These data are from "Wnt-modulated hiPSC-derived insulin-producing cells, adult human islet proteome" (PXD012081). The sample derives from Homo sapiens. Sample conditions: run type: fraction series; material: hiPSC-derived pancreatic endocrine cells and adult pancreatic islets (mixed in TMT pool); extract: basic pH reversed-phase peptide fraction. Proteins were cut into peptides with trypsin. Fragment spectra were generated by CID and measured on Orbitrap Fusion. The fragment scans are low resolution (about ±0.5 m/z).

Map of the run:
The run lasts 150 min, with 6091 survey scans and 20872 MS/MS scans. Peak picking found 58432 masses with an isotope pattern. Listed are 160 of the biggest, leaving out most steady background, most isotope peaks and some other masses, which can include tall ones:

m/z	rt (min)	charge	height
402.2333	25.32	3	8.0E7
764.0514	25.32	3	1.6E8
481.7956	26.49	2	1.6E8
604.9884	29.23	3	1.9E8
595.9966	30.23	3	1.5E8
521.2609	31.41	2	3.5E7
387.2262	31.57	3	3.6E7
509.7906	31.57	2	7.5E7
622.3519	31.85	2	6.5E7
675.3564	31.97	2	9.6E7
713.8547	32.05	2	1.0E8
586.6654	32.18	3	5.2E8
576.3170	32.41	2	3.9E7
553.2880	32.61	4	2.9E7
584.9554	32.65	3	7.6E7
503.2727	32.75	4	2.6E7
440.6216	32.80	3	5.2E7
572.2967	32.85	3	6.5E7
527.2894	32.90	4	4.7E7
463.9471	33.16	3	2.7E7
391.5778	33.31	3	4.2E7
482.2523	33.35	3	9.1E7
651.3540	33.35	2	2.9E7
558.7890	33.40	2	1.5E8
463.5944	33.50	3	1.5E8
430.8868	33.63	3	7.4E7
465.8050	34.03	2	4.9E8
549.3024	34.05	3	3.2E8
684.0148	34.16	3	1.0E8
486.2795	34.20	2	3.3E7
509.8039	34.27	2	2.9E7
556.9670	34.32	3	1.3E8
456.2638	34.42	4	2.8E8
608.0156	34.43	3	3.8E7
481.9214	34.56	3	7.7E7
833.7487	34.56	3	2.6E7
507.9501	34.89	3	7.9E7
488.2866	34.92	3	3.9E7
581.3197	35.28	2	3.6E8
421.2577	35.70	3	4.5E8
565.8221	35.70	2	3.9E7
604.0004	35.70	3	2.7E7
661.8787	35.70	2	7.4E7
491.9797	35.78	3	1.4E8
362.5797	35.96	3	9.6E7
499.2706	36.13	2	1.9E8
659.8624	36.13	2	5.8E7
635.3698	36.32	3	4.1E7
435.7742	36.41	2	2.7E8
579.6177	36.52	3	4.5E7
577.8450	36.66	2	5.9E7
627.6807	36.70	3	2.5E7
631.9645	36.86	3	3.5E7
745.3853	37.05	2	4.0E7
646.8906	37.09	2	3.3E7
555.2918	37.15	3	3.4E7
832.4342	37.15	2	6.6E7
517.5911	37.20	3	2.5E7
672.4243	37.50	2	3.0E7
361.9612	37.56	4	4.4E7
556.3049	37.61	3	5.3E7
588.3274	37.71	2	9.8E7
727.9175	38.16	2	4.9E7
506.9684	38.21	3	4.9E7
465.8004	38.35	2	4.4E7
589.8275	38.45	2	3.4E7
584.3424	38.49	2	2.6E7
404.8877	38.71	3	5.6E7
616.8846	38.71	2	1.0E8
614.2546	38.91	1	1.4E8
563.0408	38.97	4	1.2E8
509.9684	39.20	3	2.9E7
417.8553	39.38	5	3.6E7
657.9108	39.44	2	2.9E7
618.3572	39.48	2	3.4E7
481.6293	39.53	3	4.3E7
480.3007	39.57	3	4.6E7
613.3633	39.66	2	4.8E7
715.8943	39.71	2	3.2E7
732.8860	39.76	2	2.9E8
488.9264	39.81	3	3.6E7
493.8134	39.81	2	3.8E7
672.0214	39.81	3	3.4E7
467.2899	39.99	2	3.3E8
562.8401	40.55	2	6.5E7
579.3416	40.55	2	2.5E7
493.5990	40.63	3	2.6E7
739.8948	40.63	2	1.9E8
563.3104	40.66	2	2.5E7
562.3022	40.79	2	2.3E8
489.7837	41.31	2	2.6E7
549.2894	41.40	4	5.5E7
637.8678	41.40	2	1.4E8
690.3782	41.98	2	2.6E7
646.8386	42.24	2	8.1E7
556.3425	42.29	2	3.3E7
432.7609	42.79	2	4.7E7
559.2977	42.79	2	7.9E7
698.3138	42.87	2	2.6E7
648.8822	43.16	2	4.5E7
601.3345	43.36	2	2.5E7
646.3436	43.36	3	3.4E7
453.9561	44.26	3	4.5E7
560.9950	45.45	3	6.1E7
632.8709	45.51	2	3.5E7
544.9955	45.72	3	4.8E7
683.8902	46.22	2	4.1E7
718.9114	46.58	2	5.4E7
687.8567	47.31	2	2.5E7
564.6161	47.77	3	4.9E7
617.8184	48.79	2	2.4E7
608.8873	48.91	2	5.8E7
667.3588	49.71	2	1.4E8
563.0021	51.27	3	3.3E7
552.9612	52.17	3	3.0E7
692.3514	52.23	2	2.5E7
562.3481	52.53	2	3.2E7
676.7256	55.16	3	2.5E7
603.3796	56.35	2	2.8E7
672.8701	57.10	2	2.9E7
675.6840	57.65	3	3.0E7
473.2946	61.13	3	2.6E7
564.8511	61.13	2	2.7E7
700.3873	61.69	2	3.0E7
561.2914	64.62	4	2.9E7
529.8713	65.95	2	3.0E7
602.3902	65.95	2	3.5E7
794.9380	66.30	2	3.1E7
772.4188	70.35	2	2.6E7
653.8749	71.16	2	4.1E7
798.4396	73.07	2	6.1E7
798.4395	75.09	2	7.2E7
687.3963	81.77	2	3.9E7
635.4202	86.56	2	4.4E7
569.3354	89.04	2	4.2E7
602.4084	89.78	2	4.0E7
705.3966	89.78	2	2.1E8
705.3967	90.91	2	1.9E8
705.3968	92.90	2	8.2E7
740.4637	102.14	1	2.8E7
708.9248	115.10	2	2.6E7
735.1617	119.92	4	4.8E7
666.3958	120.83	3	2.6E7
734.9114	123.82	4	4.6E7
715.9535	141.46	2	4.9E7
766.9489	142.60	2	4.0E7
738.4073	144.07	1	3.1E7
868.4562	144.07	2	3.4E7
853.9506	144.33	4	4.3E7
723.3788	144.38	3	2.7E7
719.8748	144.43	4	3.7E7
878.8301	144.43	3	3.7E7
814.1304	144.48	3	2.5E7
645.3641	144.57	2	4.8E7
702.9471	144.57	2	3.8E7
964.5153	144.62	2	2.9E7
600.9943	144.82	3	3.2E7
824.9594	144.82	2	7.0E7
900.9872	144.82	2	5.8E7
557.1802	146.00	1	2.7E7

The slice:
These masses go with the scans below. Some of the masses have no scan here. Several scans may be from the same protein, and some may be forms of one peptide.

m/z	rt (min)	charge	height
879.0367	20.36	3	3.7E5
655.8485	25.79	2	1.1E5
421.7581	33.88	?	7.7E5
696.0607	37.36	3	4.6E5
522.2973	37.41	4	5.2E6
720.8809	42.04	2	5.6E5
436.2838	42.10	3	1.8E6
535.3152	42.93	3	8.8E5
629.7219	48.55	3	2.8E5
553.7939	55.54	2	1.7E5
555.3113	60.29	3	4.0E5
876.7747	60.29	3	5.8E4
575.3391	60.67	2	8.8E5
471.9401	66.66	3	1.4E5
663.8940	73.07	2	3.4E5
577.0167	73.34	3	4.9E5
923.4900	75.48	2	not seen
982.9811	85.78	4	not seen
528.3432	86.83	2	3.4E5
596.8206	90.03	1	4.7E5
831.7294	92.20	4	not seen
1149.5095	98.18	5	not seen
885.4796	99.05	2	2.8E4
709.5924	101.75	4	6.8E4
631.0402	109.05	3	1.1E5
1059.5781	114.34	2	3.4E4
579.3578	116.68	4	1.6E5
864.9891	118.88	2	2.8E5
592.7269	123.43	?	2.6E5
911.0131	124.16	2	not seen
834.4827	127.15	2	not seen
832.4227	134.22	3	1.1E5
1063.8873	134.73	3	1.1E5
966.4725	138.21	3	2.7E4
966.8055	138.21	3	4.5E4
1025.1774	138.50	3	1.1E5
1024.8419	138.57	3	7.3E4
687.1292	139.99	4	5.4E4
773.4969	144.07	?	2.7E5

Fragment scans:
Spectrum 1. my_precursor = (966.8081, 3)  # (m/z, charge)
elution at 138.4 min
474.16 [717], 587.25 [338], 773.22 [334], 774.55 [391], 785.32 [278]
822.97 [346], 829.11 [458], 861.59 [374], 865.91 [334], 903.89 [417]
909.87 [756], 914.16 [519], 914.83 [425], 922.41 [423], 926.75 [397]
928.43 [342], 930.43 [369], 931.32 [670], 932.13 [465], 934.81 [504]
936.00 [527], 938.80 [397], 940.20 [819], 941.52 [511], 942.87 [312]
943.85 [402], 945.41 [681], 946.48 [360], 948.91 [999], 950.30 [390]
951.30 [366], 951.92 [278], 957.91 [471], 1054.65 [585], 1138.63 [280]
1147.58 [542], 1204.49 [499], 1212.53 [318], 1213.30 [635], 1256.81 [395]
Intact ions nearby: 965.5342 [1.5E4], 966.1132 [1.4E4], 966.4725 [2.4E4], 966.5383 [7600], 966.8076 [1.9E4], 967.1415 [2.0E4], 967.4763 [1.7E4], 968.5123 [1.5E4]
Fragment ions:
474.16: y4
587.25: y5
773.22: y7
934.81: b15++
1212.53: b21++ or b9-H2O
ID: [+229.1629]-MTTQSPLNQSSMNAM[+15.9949]GSLSVLSPDR with an M+1 precursor
Confidence: 20%
Next best: [+229.1629]-MTTQSPLNQSSM[+15.9949]NAMGSLSVLSPDR with an M+1 precursor (15%); [+229.1629]-M[+15.9949]TTQSPLNQSSMNAMGSLSVLSPDR with an M+1 precursor (15%); [+229.1629]-MTTQSP[+15.9949]LNQSSMNAMGSLSVLSPDR with an M+1 precursor (5%)
Too few site-determining ions to place the modification firmly.
Protein: Stalled ribosome sensor GCN1 (GCN1, Q92616), if the peptide is right

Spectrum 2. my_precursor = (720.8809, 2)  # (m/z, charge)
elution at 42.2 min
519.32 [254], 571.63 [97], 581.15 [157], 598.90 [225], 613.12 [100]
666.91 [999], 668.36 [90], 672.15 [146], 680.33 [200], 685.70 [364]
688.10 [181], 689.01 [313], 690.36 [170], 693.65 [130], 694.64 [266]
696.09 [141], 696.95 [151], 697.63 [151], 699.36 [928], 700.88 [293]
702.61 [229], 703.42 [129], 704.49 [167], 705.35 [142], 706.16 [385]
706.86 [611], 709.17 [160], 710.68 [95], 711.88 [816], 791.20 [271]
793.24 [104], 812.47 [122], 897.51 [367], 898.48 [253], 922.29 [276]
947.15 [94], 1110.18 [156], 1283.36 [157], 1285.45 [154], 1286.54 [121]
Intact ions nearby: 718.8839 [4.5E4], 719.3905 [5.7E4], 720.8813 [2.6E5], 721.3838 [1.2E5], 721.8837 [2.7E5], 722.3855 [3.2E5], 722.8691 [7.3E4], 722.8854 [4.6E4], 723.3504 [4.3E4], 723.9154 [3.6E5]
Fragment ions:
519.32: y5
680.33: b4
711.88: precursor-H2O++
793.24: b5
922.29: b6
947.15: y9
ID: [+229.1629]-TYGEIEGTVSR
Confidence: 90%
Protein: ALS2 C-terminal-like protein (ALS2CL, Q60I27)

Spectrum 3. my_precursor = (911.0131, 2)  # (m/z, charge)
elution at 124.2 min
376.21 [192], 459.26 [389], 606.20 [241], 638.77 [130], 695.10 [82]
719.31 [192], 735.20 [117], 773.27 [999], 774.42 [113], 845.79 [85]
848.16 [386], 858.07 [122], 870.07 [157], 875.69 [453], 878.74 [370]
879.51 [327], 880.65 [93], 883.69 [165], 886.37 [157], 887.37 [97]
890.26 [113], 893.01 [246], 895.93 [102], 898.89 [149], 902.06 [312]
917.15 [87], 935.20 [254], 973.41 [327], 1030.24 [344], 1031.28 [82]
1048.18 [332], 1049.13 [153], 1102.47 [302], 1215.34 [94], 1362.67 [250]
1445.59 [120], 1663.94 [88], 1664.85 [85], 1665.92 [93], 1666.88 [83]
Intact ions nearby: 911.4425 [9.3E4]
Fragment ions:
376.21: y1
459.26: b2
606.20: b3
719.31: b4
773.27: y5
774.42: y5 13C
848.16: b5
886.37: y6
887.37: y6 13C
902.06: precursor-H2O++
917.15: b6-H2O
935.20: b6
973.41: y7
1030.24: b7-H2O
1031.28: b7-H2O 13C
1048.18: b7
1049.13: b7 13C
1102.47: y8
1215.34: y9
1362.67: y10
1445.59: b11
ID: [+229.1629]-NDFIESLPNSVK[+229.1629]
Confidence: 99%
Protein: Nucleosome assembly protein 1-like 5 (NAP1L5, Q96NT1)

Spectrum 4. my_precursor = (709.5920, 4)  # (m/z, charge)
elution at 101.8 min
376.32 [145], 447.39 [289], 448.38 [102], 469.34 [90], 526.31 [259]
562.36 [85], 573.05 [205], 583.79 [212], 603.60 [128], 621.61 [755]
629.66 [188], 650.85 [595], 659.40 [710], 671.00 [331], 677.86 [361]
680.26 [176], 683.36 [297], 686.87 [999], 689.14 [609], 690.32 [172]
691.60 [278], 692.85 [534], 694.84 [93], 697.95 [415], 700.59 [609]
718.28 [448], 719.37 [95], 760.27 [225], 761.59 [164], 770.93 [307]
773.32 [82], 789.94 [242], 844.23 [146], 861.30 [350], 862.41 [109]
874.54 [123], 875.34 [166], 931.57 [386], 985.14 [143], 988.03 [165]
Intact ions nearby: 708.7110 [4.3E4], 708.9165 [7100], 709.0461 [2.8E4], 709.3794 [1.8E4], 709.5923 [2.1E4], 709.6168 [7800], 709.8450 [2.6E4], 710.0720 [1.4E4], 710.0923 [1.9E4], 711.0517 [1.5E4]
Fragment ions:
526.31: y4
583.79: b13+++
621.61: b14+++
689.14: y5
690.32: y5 13C
692.85: b16+++
718.28: b4
719.37: b4 13C
760.27: y6
770.93: b18+++
789.94: b19+++
844.23: b20+++ or y7-NH3
861.30: y7
862.41: y7 13C
875.34: b13++
931.57: b14++
988.03: b15++
ID: [+229.1629]-EDEDPHRPPTSEELLTAYGYMR
Confidence: 90%
Protein: Large subunit GTPase 1 homolog (LSG1, Q9H089)

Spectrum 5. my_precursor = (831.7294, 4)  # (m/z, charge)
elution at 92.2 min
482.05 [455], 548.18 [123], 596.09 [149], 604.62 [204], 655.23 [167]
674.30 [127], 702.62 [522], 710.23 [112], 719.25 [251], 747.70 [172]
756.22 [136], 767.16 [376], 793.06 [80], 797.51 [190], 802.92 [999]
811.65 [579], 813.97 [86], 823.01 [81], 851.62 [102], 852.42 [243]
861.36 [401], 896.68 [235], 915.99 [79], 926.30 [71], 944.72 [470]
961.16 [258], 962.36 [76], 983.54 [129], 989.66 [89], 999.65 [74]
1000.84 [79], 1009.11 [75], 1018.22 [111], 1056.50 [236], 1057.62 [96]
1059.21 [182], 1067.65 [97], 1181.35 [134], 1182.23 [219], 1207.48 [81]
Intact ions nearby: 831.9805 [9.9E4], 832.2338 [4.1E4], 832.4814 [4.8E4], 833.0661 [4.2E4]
Fragment ions:
482.05: y5++
548.18: b9++
596.09: y7++
604.62: b10++
655.23: b11++
702.62: y10++
719.25: b12++
747.70: b13++
767.16: y11++
811.65: b14++
861.36: b15++
896.68: b16++
915.99: y14++
926.30: b7
944.72: y15++
961.16: b17++
989.66: b18++
999.65: y16-H2O++
1018.22: b19++
1067.65: b20++
ID: [+229.1629]-SPRPTSAPAITQGQVAEGGVLDASAK[+229.1629]K[+229.1629]
Confidence: 99%
Protein: Protein 4.1 (EPB41, P11171)

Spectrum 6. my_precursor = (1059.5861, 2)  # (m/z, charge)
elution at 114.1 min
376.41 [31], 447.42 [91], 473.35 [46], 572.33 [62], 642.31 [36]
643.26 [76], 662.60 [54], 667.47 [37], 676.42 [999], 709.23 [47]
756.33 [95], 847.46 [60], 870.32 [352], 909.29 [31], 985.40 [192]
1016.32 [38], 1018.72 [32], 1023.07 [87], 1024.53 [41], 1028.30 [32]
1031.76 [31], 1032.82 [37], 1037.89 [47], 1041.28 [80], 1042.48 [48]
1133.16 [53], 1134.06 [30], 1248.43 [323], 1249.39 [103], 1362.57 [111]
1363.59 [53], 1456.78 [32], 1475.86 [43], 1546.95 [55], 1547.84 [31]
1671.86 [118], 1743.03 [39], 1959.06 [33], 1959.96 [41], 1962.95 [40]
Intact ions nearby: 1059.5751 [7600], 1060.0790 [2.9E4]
Fragment ions:
376.41: y1
447.42: y2
473.35: b2
572.33: b3
643.26: b4
709.23: y4
756.33: b5
870.32: b6
909.29: y6
1023.07: y7
1248.43: y9
1249.39: y9 13C
1362.57: y10
1363.59: y10 13C
1475.86: y11
1546.95: y12
1547.84: y12 13C
1671.86: b13
1743.03: b14
ID: [+229.1629]-N[+0.9840]QVALNPQNTVFDAK[+229.1629]
Confidence: 65%
Next best: [+229.1629]-NQ[+0.9840]VALNPQNTVFDAK[+229.1629] (30%)
Too few site-determining ions to place the modification firmly.
Protein: Heat shock 70 kDa protein 1A (HSPA1A, P0DMV8)

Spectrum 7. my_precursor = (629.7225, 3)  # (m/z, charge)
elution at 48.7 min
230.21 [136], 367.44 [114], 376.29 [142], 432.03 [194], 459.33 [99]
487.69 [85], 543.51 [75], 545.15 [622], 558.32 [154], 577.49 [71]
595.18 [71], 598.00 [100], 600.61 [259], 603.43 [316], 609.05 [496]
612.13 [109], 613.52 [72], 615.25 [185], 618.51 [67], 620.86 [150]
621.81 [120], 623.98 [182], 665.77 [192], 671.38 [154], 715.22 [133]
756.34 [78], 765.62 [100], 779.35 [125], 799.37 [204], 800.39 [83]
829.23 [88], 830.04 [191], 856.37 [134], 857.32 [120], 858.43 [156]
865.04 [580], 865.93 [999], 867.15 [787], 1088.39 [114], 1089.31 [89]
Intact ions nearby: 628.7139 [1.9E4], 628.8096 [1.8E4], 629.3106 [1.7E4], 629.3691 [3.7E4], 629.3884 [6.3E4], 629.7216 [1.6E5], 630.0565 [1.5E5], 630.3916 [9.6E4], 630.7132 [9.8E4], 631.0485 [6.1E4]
Fragment ions:
230.21: b2++
367.44: y2++
376.29: y1
432.03: y3++
459.33: b2
545.15: y5++
558.32: b3
609.05: y6++
623.98: precursor-H2O+++
665.77: y7++
671.38: b4
715.22: y8++
756.34: b9++
779.35: y9++
799.37: b5
800.39: b5 13C
ID: [+229.1629]-TQVLQPEEK[+229.1629]K[+229.1629]
Confidence: 99%
Protein: Mitochondrial inner membrane m-AAA protease component AFG3L2 (AFG3L2, Q9Y4W6)

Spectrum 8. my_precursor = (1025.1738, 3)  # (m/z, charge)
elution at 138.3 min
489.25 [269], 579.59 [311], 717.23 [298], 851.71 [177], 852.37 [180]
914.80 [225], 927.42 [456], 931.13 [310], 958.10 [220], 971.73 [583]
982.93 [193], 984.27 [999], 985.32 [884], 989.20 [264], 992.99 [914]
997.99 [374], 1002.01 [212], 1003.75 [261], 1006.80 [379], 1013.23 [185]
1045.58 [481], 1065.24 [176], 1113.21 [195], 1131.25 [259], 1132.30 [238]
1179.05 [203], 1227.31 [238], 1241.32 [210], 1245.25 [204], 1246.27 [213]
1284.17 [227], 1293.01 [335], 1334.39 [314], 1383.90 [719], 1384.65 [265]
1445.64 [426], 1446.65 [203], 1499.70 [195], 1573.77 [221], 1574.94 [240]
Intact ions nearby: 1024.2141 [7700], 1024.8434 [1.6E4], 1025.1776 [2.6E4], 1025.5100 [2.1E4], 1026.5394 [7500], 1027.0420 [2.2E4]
Fragment ions:
489.25: y4
717.23: y6
852.37: b13++
914.80: y16++
927.42: y8
971.73: y17++
984.27: y9
1045.58: b16++
1179.05: b19++
1241.32: y11
1246.27: b9
1284.17: b21-H2O++
1293.01: b21++
1499.70: y13
ID: [+229.1629]-SIQMN[+0.9840]QAENSLQEEQEGPLDLTVNR
Confidence: 30%
Next best: [+229.1629]-SIQMNQAEN[+0.9840]SLQEEQEGPLDLTVNR (25%); [+229.1629]-SIQMNQ[+0.9840]AENSLQEEQEGPLDLTVNR (10%); [+229.1629]-SIQ[+0.9840]MNQAENSLQEEQEGPLDLTVNR (10%)
Too few site-determining ions to place the modification firmly.
Protein: Ligand-dependent nuclear receptor corepressor-like protein (LCORL, Q8N3X6), if the peptide is right

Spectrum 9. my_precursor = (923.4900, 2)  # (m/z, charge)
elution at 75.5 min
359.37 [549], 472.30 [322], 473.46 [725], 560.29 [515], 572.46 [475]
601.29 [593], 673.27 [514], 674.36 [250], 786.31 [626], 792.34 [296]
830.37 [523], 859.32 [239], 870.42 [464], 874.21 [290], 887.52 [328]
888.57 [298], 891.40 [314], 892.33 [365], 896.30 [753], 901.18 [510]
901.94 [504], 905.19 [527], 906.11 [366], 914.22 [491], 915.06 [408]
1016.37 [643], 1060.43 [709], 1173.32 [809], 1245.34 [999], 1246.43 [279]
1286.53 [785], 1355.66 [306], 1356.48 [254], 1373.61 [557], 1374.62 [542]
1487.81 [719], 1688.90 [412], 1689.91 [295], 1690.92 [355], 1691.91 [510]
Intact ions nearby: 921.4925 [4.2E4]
Fragment ions:
472.30: b2
560.29: y6
601.29: b3
673.27: y7
786.31: y8
830.37: b5
914.22: precursor-H2O++
1016.37: y10
1060.43: b7
1245.34: y12
1246.43: y12 13C
1286.53: b9
1355.66: b10-H2O
1356.48: b10-H2O 13C
1373.61: b10
1374.62: y13
1487.81: y14
ID: [+229.1629]-EIETQTELLSPGSGR
Confidence: 99%
Protein: Nectin-4 (NECTIN4, Q96NY8)

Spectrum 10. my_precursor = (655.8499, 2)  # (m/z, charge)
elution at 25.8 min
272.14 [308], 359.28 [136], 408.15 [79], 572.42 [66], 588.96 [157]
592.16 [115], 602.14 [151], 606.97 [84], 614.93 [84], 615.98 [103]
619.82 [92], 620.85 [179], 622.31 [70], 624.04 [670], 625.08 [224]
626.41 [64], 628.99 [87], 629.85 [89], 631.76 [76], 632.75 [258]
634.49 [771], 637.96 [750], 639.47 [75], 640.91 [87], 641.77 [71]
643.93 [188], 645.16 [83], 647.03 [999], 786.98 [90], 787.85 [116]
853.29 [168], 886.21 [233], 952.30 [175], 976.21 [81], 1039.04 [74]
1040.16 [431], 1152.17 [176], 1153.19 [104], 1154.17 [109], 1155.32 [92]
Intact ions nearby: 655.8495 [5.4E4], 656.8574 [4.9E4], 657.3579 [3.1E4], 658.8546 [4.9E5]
Fragment ions:
359.28: b1
408.15: y3-NH3
572.42: b3
647.03: precursor-H2O++
853.29: y7
886.21: b6
952.30: y8
ID: [+229.1629]-EVNSQVYSR
Confidence: 99%
Protein: Probable phospholipid-transporting ATPase IIA (ATP9A, O75110)

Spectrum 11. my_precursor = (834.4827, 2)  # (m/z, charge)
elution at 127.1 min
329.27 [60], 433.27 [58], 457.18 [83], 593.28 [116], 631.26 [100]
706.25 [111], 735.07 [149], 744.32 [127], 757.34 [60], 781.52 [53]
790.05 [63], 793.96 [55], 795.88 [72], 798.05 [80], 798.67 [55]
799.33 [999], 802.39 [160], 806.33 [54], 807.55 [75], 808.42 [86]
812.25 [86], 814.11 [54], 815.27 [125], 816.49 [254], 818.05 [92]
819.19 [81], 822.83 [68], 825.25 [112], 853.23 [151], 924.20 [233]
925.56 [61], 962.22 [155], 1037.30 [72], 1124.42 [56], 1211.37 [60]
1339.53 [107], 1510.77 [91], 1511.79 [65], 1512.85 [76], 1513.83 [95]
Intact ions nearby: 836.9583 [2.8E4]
Fragment ions:
329.27: b1
433.27: y2
457.18: b2
593.28: y3
631.26: b4
706.25: y4
744.32: b5
815.27: b6
825.25: precursor-H2O++
853.23: y5
924.20: y6
962.22: b7
1037.30: y7
1124.42: y8
1211.37: y9
1339.53: y10
ID: [+229.1629]-VQSSIAFLC[+57.0215]GK[+229.1629]
Confidence: 99%
Protein: Cation-independent mannose-6-phosphate receptor (IGF2R, P11717)

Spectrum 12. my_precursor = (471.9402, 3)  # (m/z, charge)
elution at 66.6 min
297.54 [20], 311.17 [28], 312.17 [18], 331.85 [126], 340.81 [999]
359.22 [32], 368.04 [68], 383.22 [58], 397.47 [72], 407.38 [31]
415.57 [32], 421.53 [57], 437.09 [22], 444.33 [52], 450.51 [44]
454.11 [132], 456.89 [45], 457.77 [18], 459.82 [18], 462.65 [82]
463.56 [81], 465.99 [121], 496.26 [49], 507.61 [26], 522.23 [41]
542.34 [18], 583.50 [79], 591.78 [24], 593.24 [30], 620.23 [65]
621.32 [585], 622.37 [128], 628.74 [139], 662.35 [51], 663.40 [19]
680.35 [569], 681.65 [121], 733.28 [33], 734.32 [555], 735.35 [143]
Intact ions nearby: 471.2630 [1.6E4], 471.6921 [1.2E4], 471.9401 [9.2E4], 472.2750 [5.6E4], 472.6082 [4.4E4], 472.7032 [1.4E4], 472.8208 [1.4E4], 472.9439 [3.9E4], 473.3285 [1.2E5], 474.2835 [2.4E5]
Fragment ions:
331.85: y6-H2O++
340.81: y6++
359.22: b1
383.22: y3
465.99: precursor-H2O+++
496.26: y4
522.23: b2
593.24: a3
621.32: b3
622.37: b3 13C
662.35: y6-H2O
663.40: y6-H2O 13C
680.35: y6
734.32: b4
735.35: b4 13C
ID: [+229.1629]-EYVIPSLAHR
Confidence: 99%
Protein: Protein FAM8A1 (FAM8A1, Q9UBU6)

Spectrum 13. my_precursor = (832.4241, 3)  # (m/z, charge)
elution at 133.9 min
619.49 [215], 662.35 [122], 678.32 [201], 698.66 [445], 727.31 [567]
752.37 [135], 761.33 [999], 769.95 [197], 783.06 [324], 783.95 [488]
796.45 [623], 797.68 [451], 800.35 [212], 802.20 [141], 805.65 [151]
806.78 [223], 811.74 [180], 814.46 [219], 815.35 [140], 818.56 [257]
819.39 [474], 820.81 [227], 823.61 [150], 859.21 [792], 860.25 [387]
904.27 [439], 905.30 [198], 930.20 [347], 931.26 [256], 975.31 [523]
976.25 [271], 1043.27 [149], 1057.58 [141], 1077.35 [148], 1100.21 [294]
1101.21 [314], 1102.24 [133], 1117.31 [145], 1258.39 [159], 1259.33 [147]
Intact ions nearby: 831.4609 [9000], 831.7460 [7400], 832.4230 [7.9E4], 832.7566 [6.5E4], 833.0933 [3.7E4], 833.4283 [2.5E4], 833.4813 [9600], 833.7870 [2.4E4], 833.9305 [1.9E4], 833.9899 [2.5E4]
Fragment ions:
619.49: y11++
678.32: b4
698.66: b11++
727.31: b12++
761.33: y14++
783.06: b13++
796.45: y15++
819.39: b14++
859.21: y7
860.25: y7 13C
904.27: b6
905.30: b6 13C
930.20: y8
931.26: y8 13C
975.31: b7
976.25: b7 13C
1043.27: y9
1077.35: y20++
1100.21: y10
1117.31: b19++
1258.39: b10
1259.33: b10 13C
ID: [+229.1629]-IFSTPEAPGEHGLAPWEQGSR
Confidence: 99%
Protein: Rho GTPase-activating protein 8 (ARHGAP8, P85298)

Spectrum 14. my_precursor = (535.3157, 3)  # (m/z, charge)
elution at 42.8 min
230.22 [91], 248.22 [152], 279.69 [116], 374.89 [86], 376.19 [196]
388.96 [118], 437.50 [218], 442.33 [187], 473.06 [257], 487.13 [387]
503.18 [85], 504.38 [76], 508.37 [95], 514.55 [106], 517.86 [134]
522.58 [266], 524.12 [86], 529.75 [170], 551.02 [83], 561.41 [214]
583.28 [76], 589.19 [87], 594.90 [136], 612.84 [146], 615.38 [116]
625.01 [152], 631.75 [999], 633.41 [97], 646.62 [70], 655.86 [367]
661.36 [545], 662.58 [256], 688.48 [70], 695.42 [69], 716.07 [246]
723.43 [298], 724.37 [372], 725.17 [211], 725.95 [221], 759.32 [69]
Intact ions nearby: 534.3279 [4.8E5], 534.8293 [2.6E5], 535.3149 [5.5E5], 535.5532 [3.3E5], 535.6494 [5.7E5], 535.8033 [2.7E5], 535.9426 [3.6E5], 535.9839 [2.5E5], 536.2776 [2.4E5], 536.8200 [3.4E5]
Fragment ions:
279.69: b3++
376.19: y1
388.96: b5++
437.50: b6++
487.13: b7++
522.58: b8++
524.12: y8++
551.02: b9++
561.41: y3
759.32: b5-NH3
ID: [+229.1629]-GRDAFPVAGQK[+229.1629]
Confidence: 99%
Protein: UV excision repair protein RAD23 homolog A (RAD23A, P54725)

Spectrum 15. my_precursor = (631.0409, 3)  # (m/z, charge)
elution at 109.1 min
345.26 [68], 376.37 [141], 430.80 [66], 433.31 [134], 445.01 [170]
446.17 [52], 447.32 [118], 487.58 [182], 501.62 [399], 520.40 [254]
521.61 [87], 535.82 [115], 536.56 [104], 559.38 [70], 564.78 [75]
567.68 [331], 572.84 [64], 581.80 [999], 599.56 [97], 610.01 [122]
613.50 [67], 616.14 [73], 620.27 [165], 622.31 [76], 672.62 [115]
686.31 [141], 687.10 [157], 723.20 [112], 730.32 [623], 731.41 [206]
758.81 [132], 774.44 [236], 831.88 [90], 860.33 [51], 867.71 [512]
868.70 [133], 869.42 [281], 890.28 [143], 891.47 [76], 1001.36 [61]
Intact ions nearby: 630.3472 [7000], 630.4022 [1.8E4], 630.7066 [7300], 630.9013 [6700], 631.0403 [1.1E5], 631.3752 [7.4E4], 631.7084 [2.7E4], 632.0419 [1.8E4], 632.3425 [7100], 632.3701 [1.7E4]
Fragment ions:
345.26: b1
376.37: y1
433.31: y2
445.01: b3++
501.62: b4++
520.40: y3
581.80: b5++
686.31: b7++
730.32: b8++ or y5
758.81: b9++
774.44: y9++
ID: [+229.1629]-DK[+229.1629]WLC[+57.0215]PLSGK[+229.1629]
Confidence: 99%
Protein: Serrate RNA effector molecule homolog (SRRT, Q9BXP5)

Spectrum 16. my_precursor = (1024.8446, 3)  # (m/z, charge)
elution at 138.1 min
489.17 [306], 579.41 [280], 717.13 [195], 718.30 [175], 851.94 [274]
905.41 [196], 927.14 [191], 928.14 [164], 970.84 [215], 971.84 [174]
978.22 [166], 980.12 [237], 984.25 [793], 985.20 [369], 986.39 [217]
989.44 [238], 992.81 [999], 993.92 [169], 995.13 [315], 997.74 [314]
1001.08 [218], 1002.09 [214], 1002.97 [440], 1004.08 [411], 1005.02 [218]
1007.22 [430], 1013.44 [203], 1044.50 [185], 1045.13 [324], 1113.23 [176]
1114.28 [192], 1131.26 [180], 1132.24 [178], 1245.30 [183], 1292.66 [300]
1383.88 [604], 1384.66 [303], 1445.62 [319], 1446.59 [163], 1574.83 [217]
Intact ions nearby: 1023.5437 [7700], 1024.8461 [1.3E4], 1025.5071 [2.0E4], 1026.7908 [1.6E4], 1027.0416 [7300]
Fragment ions:
489.17: y4
717.13: y6
851.94: b13++
905.41: y16-H2O++
984.25: y9
985.20: y9 13C
1045.13: b16++
1131.26: b8
1245.30: b9
1292.66: b21++
1383.88: b23-H2O++
1445.62: b11
1446.59: b11 13C
ID: [+229.1629]-SIQMNQAENSLQEEQEGPLDLTVNR
Confidence: 90%
Protein: Ligand-dependent nuclear receptor corepressor-like protein (LCORL, Q8N3X6)

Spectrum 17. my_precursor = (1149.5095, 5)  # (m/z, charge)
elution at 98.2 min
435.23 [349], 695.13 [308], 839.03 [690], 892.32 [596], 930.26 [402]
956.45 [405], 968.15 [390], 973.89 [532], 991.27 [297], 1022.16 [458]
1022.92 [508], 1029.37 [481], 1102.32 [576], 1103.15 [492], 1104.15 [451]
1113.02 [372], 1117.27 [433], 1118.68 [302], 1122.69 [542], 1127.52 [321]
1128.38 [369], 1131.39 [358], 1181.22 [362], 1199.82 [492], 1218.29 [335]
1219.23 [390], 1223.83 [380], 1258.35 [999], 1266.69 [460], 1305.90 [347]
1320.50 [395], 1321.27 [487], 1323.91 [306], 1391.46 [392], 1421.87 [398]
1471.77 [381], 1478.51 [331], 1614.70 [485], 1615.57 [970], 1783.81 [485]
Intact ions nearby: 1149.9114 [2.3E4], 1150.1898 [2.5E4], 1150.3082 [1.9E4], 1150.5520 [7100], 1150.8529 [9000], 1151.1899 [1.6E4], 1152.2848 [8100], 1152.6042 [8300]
Fragment ions: no ion series assigned
ID: no peptide assigned

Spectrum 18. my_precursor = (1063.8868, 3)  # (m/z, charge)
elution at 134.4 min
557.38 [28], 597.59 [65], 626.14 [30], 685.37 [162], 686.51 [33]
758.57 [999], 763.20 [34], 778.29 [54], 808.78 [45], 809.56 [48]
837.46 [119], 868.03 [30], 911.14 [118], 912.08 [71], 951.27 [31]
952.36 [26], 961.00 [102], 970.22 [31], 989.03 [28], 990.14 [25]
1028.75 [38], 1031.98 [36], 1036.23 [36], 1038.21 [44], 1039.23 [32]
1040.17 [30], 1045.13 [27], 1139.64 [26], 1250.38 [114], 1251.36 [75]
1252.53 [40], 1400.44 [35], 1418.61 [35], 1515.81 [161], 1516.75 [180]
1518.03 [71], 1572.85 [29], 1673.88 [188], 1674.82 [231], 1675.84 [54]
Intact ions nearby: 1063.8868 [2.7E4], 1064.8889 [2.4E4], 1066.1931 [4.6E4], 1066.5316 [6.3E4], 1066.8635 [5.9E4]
Fragment ions:
557.38: b4
685.37: b5
686.51: b5 13C
758.57: y14++
808.78: y15++
837.46: b15++
911.14: b7
912.08: b7 13C
951.27: y8
961.00: b18-H2O++
1139.64: y22++
1250.38: y11
1251.36: y11 13C
1400.44: b12
1418.61: y13
1515.81: y14
1516.75: y14 13C
1673.88: b15
1674.82: b15 13C
ID: [+229.1629]-GQAAQPEPSTGFTATPPAPDSPQEPLVLR with an M+1 precursor
Confidence: 90%
Protein: Transmembrane and ubiquitin-like domain-containing protein 1 (TMUB1, Q9BVT8)

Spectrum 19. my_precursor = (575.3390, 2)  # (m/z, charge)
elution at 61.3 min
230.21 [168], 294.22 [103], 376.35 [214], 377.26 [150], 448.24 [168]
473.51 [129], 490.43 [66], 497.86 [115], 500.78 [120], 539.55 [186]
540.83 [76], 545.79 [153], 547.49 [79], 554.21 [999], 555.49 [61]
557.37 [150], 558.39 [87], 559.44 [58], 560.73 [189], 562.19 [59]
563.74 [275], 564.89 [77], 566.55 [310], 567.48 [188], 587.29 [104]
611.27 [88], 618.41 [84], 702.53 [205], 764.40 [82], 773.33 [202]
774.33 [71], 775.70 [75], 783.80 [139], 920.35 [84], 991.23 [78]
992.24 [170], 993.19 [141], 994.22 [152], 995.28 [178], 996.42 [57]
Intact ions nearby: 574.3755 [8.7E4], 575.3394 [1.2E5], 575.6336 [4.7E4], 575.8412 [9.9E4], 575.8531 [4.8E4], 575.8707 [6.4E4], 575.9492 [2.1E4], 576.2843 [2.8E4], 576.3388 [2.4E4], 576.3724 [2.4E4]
Fragment ions:
294.22: y4++
376.35: y1
448.24: b2
473.51: y2
566.55: precursor-H2O++
587.29: y4
702.53: y5
773.33: y6
ID: [+229.1629]-FADGGPK[+229.1629]
Confidence: 65%
Protein: RNA-binding motif, single-stranded-interacting protein 2 (RBMS2, Q15434), if the peptide is right

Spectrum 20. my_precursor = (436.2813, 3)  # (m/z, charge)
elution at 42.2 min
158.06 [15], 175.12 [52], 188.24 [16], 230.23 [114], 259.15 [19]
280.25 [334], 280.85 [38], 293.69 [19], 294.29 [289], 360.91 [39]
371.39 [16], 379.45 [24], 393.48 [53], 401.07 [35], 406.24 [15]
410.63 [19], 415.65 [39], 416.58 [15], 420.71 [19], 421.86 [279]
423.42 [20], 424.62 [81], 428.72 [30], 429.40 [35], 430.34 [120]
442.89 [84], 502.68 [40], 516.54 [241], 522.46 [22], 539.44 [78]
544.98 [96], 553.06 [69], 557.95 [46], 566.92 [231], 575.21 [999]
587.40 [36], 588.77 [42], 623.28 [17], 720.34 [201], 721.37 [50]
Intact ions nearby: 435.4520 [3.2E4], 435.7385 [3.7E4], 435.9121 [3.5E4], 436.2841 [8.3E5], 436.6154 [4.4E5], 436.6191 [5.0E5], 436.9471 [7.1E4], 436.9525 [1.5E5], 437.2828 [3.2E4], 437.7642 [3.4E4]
Fragment ions:
175.12: y1
294.29: b1++
360.91: y6++
393.48: b3++
430.34: precursor-H2O+++
442.89: b4++
516.54: b5++
522.46: y4
557.95: b6-H2O++
566.92: b6++
587.40: b1
720.34: y6
721.37: y6 13C
ID: [+229.1629]-K[+229.1629]PTVFTR
Confidence: 99%
Protein: Chymotrypsin-like elastase family member 3A (CELA3A, P09093) (or a close relative)

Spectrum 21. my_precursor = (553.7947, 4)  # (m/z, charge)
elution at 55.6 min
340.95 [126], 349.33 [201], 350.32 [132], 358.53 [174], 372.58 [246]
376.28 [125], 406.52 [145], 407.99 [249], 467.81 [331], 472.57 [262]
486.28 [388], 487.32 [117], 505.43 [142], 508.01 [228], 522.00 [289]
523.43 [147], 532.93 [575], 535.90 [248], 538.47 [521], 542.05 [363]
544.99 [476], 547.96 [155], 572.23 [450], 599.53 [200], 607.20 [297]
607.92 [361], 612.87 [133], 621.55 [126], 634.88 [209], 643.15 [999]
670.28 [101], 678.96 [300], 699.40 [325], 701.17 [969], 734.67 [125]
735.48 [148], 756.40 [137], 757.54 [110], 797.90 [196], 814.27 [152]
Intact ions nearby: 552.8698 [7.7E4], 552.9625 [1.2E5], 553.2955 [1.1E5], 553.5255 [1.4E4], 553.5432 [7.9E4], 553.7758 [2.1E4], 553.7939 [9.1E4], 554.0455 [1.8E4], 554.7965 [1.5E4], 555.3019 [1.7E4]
Fragment ions:
349.33: y3
372.58: b4++
407.99: b5++ or y7++
472.57: b6++
486.28: y4
487.32: y4 13C
505.43: b2
508.01: b7++
572.23: b8++
599.53: y5 or y11++
634.88: y12++
643.15: b10++
699.40: y13++ or b11++
756.40: b12++
ID: [+229.1629]-FQTHAEAQAAINTLHSSR with an M+1 precursor
Confidence: 98%
Protein: CUGBP Elav-like family member 3 (CELF3, Q5SZQ8)

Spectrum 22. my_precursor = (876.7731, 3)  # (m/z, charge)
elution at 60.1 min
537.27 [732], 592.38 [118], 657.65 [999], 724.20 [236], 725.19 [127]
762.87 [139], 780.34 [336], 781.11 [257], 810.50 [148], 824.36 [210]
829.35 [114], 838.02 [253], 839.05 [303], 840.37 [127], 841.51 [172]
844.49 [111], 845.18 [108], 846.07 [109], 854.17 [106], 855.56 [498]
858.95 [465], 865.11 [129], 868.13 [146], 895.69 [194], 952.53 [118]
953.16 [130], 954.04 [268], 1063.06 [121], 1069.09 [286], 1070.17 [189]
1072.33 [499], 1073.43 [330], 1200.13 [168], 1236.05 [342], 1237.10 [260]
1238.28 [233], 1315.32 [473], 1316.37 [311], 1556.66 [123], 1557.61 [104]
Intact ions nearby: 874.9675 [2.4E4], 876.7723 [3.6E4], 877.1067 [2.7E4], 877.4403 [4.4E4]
Fragment ions:
724.20: b4
725.19: b4 13C
780.34: y9++
838.02: y10++
839.05: b5
895.69: y11++
953.16: y12++
954.04: b6
1063.06: b14++
1069.09: b7
1070.17: b7 13C
1072.33: y5
1073.43: y5 13C
1200.13: b8
1315.32: b9
1316.37: b9 13C
ID: [+229.1629]-SYEDDDDMDLQPNK[+229.1629]QK[+229.1629]
Confidence: 99%
Protein: Mini-chromosome maintenance complex-binding protein (MCMBP, Q9BTE3)

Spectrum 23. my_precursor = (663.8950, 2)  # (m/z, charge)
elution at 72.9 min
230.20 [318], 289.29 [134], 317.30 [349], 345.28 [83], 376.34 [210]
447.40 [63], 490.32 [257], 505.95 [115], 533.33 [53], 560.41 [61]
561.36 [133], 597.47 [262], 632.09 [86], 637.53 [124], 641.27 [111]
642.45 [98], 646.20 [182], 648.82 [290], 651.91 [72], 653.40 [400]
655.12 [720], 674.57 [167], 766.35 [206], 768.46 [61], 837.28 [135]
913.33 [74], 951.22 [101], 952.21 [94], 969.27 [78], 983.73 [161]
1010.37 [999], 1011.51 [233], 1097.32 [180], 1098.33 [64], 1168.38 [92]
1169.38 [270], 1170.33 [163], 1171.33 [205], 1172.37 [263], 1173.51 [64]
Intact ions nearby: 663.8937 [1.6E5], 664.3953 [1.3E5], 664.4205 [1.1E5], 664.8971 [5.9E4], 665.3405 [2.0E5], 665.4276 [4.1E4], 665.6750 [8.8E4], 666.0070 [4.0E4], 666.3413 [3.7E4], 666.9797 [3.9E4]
Fragment ions:
289.29: a1
317.30: b1
376.34: y1
490.32: y2
505.95: y6++
533.33: a3
561.36: b3
653.40: y3
655.12: precursor-H2O++
674.57: b4
766.35: y4
837.28: b5
913.33: y5
1010.37: y6
1011.51: y6 13C
ID: [+229.1629]-SPFLYNK[+229.1629]
Confidence: 99%
Protein: Ganglioside-induced differentiation-associated protein 2 (GDAP2, Q9NXN4)

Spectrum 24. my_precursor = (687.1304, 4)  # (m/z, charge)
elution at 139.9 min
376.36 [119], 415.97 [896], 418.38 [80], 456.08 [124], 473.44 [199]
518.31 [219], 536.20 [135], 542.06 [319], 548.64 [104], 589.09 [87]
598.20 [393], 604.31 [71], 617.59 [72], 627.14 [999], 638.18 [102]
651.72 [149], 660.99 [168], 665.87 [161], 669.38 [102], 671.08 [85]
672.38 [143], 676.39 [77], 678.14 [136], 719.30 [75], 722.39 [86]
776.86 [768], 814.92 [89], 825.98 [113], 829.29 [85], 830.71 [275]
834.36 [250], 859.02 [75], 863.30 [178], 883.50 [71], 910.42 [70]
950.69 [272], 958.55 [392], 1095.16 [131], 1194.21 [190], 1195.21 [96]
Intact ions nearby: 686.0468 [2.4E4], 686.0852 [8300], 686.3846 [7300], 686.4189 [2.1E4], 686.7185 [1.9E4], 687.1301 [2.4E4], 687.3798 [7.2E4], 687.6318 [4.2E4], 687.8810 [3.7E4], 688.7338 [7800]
Fragment ions:
376.36: y1
415.97: y3++
418.38: a2
473.44: y4++
518.31: y9+++
542.06: y5++
589.09: y11+++ or b9-H2O++
598.20: b9++
604.31: b4
627.14: y7++
638.18: y12+++
676.39: y13+++
719.30: b5
776.86: y9++
825.98: y10++
830.71: y3
834.36: b6
883.50: y11++
958.55: b15++
1194.21: y17++
ID: [+229.1629]-ESGTDDFNVWIGLHDPK[+229.1629]K[+229.1629]
Confidence: 90%
Protein: Lithostathine-1-alpha (REG1A, P05451)

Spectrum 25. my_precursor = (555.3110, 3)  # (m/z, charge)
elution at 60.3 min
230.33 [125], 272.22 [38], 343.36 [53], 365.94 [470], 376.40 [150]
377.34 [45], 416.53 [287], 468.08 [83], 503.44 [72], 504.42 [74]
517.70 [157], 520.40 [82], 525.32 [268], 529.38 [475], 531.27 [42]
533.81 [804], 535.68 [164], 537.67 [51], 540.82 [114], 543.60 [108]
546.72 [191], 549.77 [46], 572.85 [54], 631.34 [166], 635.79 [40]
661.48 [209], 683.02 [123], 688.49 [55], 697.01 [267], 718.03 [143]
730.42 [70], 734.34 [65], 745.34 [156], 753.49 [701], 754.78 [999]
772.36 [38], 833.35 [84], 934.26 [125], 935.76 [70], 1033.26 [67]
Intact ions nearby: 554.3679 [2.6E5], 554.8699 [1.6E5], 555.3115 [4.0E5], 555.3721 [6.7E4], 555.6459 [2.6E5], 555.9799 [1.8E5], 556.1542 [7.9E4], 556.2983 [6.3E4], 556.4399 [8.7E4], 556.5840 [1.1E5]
Fragment ions:
272.22: y2
343.36: b1
503.44: b2
517.70: y6++
631.34: b3
661.48: y8++
697.01: b7++
745.34: b8++
772.36: y4-NH3
ID: [+229.1629]-LC[+57.0215]QPFC[+57.0215]K[+229.1629]PR
Confidence: 90%
Protein: Ubiquitin conjugation factor E4 A (UBE4A, Q14139)

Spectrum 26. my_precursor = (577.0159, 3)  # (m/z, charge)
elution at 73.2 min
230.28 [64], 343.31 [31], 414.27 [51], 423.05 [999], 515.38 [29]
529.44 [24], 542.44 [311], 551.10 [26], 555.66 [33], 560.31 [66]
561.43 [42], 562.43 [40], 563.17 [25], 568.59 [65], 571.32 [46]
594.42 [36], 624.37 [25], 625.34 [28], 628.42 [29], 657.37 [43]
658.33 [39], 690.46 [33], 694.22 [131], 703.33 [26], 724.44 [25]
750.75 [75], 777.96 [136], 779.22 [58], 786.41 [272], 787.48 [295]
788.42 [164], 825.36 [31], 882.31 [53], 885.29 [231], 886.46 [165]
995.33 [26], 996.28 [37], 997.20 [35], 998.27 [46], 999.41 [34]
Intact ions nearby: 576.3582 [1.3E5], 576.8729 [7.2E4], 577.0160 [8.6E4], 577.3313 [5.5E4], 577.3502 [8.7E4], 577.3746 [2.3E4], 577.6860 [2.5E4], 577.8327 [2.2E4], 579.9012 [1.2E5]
Fragment ions:
343.31: b1
414.27: b2
423.05: y5++
542.44: b8++
628.42: y3-NH3
657.37: b4
694.22: y10++
777.96: b10++
885.29: b6
886.46: b6 13C
ID: [+229.1629]-LAENIDAQLK[+229.1629]R
Confidence: 98%
Protein: Nuclear pore glycoprotein p62 (NUP62, P37198)

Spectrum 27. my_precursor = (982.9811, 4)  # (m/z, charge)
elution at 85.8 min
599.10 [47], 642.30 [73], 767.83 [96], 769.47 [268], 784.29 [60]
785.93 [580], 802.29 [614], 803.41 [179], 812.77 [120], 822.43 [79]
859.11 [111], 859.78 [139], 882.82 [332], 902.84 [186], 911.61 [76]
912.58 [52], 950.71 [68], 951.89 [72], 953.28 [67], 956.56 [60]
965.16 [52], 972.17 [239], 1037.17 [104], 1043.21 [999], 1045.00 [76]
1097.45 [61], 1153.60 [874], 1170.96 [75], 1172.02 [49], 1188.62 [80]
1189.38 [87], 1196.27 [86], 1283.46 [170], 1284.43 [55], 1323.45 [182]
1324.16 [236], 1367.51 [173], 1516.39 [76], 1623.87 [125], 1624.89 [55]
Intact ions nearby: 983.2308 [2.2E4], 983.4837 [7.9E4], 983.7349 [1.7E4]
Fragment ions:
642.30: b12++
769.47: y23+++
784.29: b7-H2O
785.93: y16++
802.29: b7
803.41: b7 13C
859.78: y17++
882.82: y27+++
902.84: y18++
953.28: y19++
1037.17: y32-H2O+++
1043.21: y32+++
1153.60: y23++
1170.96: b23-H2O++
1189.38: y24++
1196.27: b11
1283.46: b12
1284.43: b12 13C
1323.45: y27++
1367.51: y28++
1623.87: b16
1624.89: b16 13C
ID: [+229.1629]-AGQGTSAPPEASPTAAPESSTSFPPAPTSGMSHPPPAAR
Confidence: 60%
Protein: UV excision repair protein RAD23 homolog A (RAD23A, P54725), if the peptide is right

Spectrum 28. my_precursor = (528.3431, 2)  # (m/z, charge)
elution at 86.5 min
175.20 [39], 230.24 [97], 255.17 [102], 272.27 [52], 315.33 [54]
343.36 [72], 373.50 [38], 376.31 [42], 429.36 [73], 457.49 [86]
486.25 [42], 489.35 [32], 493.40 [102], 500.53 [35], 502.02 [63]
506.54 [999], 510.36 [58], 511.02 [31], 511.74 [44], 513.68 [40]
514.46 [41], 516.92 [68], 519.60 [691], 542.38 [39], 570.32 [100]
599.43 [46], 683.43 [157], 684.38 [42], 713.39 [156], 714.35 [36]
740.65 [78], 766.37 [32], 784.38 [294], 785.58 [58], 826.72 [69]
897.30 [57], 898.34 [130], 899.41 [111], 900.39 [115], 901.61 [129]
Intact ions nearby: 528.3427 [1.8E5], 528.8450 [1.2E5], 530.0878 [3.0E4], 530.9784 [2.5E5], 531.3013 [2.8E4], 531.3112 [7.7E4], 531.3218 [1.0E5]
Fragment ions:
175.20: y1
255.17: y2-NH3
272.27: y2
315.33: a1
343.36: b1
429.36: a2
457.49: b2
486.25: y4
519.60: precursor-H2O++
542.38: a3
570.32: b3
599.43: y5
683.43: b4
684.38: b4 13C
713.39: y6
714.35: y6 13C
766.37: b5-H2O
784.38: b5
785.58: b5 13C
ID: [+229.1629]-LNLLTPR
Confidence: 50%
Next best: [+229.1629]-INIITPR (50%)
These differ only by I and L, which have the same mass.
Protein: Large subunit GTPase 1 homolog (LSG1, Q9H089) (or a close relative)

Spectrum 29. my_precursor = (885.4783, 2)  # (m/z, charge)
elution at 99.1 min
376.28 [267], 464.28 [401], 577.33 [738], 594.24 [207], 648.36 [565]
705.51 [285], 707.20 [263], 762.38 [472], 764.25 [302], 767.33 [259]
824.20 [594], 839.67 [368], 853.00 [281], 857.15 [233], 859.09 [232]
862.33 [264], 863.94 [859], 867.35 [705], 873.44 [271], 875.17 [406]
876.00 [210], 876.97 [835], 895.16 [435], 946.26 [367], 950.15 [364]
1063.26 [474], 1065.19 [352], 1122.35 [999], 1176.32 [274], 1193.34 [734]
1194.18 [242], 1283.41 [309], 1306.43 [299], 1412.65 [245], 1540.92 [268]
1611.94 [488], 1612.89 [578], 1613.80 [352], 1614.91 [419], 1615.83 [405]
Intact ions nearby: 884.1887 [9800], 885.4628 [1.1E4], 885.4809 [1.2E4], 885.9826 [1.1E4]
Fragment ions:
376.28: y1
464.28: b2
577.33: b3
648.36: b4
762.38: b6
767.33: y4
824.20: y5
857.15: b7-H2O
875.17: b7
876.00: b7 13C
895.16: y6
946.26: b8
1065.19: y8
1122.35: y9
1176.32: y10-NH3
1193.34: y10
1194.18: y10 13C
1306.43: y11
ID: [+229.1629]-SFLAGGIAGC[+57.0215]C[+57.0215]AK[+229.1629]
Confidence: 99%
Protein: Solute carrier family 25 member 16 (SLC25A16, P16260)

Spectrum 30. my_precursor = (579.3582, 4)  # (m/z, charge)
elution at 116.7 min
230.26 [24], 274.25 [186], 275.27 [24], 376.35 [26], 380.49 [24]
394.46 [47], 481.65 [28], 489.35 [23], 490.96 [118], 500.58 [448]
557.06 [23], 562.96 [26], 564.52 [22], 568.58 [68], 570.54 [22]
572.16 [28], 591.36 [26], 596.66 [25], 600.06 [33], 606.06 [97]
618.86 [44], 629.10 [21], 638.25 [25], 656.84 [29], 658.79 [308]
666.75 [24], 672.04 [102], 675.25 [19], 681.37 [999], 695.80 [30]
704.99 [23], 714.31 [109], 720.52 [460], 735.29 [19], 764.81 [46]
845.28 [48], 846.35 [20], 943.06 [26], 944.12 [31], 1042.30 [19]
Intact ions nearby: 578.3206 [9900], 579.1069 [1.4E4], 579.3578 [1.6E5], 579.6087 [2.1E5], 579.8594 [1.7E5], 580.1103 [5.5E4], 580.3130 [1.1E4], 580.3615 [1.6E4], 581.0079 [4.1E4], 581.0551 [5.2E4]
Fragment ions:
274.25: y2
394.46: b3++
490.96: b7+++
500.58: b5++ or y4
557.06: b6++
606.06: b10+++
658.79: y9++
681.37: b12+++
714.31: b13+++
764.81: y11++
943.06: y12++
ID: [+229.1629]-ISK[+229.1629]PDLK[+229.1629]PFTPEVR
Confidence: 99%
Protein: Microtubule-associated protein 1A (MAP1A, P78559)

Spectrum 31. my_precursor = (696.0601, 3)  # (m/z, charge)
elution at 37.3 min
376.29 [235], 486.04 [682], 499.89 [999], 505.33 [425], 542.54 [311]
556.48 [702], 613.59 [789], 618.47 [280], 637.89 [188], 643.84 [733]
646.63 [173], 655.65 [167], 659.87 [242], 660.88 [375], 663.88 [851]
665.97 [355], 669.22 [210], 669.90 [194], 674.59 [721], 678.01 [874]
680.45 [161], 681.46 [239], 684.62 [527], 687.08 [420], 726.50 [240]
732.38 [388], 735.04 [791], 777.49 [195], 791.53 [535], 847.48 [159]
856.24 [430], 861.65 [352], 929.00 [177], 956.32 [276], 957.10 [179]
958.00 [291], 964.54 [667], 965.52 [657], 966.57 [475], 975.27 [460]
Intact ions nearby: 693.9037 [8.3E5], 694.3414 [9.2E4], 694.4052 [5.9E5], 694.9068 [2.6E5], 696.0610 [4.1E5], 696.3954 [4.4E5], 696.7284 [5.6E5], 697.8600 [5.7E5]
Fragment ions:
376.29: y1
499.89: b4++
505.33: y2
556.48: b5++
613.59: y8++ or b6++
618.47: y3
678.01: b7++
732.38: y4
735.04: b8++
791.53: b9++
856.24: b10++
861.65: y5 or b3
ID: [+229.1629]-K[+229.1629]NC[+57.0215]HLNENIEK[+229.1629]
Confidence: 99%
Protein: Isopentenyl-diphosphate Delta-isomerase 1 (IDI1, Q13907)

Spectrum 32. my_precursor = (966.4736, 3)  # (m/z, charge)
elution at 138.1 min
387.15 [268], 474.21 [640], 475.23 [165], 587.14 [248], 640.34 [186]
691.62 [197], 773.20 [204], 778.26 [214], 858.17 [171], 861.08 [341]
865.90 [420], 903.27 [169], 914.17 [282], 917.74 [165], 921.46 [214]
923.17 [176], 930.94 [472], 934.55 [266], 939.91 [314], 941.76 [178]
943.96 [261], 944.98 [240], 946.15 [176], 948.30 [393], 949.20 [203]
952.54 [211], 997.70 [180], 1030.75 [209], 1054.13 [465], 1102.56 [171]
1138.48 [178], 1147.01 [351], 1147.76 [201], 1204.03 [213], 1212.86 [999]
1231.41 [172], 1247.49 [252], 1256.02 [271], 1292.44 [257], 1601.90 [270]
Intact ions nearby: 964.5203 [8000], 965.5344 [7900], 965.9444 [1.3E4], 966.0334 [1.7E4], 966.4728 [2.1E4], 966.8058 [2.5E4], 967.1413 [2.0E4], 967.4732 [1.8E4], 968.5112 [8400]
Fragment ions:
387.15: y3
474.21: y4
475.23: y4 13C
587.14: y5
773.20: y7
778.26: b5
861.08: b14++
934.55: b15++
1054.13: b18-H2O++
1102.56: b8
1147.01: b20-H2O++
1212.86: b21++
1256.02: b22++
ID: [+229.1629]-MTTQSPLNQSSMNAM[+15.9949]GSLSVLSPDR
Confidence: 80%
Next best: [+229.1629]-MTTQSPLNQSSM[+15.9949]NAMGSLSVLSPDR (10%)
Too few site-determining ions to place the modification firmly.
Protein: Stalled ribosome sensor GCN1 (GCN1, Q92616)

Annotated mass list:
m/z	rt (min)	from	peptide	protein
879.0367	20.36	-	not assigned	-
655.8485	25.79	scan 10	[+229.1629]-EVNSQVYSR	ATP9A
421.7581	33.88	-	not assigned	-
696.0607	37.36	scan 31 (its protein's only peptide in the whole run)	[+229.1629]-K[+229.1629]NC[+57.0215]HLNENIEK[+229.1629]	IDI1 (rests on one peptide)
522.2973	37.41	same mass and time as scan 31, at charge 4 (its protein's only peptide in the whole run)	[+229.1629]-K[+229.1629]NC[+57.0215]HLNENIEK[+229.1629]	IDI1 (rests on one peptide)
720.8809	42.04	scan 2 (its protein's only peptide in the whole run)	[+229.1629]-TYGEIEGTVSR	ALS2CL (rests on one peptide)
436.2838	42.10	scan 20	[+229.1629]-K[+229.1629]PTVFTR	CELA3A (or a close relative)
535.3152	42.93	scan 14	[+229.1629]-GRDAFPVAGQK[+229.1629]	RAD23A
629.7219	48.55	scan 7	[+229.1629]-TQVLQPEEK[+229.1629]K[+229.1629]	AFG3L2
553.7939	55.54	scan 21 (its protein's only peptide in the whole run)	[+229.1629]-FQTHAEAQAAINTLHSSR with an M+1 precursor	CELF3 (rests on one peptide)
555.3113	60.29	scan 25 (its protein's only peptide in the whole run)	[+229.1629]-LC[+57.0215]QPFC[+57.0215]K[+229.1629]PR	UBE4A (rests on one peptide)
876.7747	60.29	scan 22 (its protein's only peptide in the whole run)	[+229.1629]-SYEDDDDMDLQPNK[+229.1629]QK[+229.1629]	MCMBP (rests on one peptide)
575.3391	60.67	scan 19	[+229.1629]-FADGGPK[+229.1629] (uncertain)	RBMS2, if the peptide is right
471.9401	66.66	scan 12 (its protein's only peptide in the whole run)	[+229.1629]-EYVIPSLAHR	FAM8A1 (rests on one peptide)
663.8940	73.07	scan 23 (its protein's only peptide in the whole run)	[+229.1629]-SPFLYNK[+229.1629]	GDAP2 (rests on one peptide)
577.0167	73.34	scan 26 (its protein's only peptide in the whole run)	[+229.1629]-LAENIDAQLK[+229.1629]R	NUP62 (rests on one peptide)
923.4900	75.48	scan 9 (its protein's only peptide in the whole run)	[+229.1629]-EIETQTELLSPGSGR	NECTIN4 (rests on one peptide)
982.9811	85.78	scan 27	[+229.1629]-AGQGTSAPPEASPTAAPESSTSFPPAPTSGMSHPPPAAR (uncertain)	RAD23A, if the peptide is right
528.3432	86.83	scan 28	[+229.1629]-LNLLTPR (I or L uncertain)	LSG1 (or a close relative)
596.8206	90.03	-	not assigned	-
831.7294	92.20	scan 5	[+229.1629]-SPRPTSAPAITQGQVAEGGVLDASAK[+229.1629]K[+229.1629]	EPB41
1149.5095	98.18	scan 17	not assigned	-
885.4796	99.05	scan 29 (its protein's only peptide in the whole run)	[+229.1629]-SFLAGGIAGC[+57.0215]C[+57.0215]AK[+229.1629]	SLC25A16 (rests on one peptide)
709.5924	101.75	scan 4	[+229.1629]-EDEDPHRPPTSEELLTAYGYMR	LSG1
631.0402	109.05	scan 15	[+229.1629]-DK[+229.1629]WLC[+57.0215]PLSGK[+229.1629]	SRRT
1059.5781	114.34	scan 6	[+229.1629]-N[+0.9840]QVALNPQNTVFDAK[+229.1629] (site uncertain)	HSPA1A
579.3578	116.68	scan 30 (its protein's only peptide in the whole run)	[+229.1629]-ISK[+229.1629]PDLK[+229.1629]PFTPEVR	MAP1A (rests on one peptide)
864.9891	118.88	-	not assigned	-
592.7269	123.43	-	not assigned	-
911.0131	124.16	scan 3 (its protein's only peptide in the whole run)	[+229.1629]-NDFIESLPNSVK[+229.1629]	NAP1L5 (rests on one peptide)
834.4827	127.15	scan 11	[+229.1629]-VQSSIAFLC[+57.0215]GK[+229.1629]	IGF2R
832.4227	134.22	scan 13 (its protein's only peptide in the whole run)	[+229.1629]-IFSTPEAPGEHGLAPWEQGSR	ARHGAP8 (rests on one peptide)
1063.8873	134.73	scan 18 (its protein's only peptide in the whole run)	[+229.1629]-GQAAQPEPSTGFTATPPAPDSPQEPLVLR with an M+1 precursor	TMUB1 (rests on one peptide)
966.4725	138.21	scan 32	[+229.1629]-MTTQSPLNQSSMNAM[+15.9949]GSLSVLSPDR (site uncertain)	GCN1
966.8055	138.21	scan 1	[+229.1629]-MTTQSPLNQSSMNAM[+15.9949]GSLSVLSPDR with an M+1 precursor (only a guess)	GCN1, if the peptide is right
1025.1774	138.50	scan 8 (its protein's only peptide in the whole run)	[+229.1629]-SIQMN[+0.9840]QAENSLQEEQEGPLDLTVNR (only a guess)	LCORL, if the peptide is right (rests on one peptide)
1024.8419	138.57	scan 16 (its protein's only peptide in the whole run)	[+229.1629]-SIQMNQAENSLQEEQEGPLDLTVNR	LCORL (rests on one peptide)
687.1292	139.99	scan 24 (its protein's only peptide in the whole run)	[+229.1629]-ESGTDDFNVWIGLHDPK[+229.1629]K[+229.1629]	REG1A (rests on one peptide)
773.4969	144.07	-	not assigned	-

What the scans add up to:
- Scans 4 and 28: 2 peptides of Large subunit GTPase 1 homolog (LSG1, Q9H089). These scans cover residues 489-517 of its 658 residues. 1 of the peptides could also come from a close relative.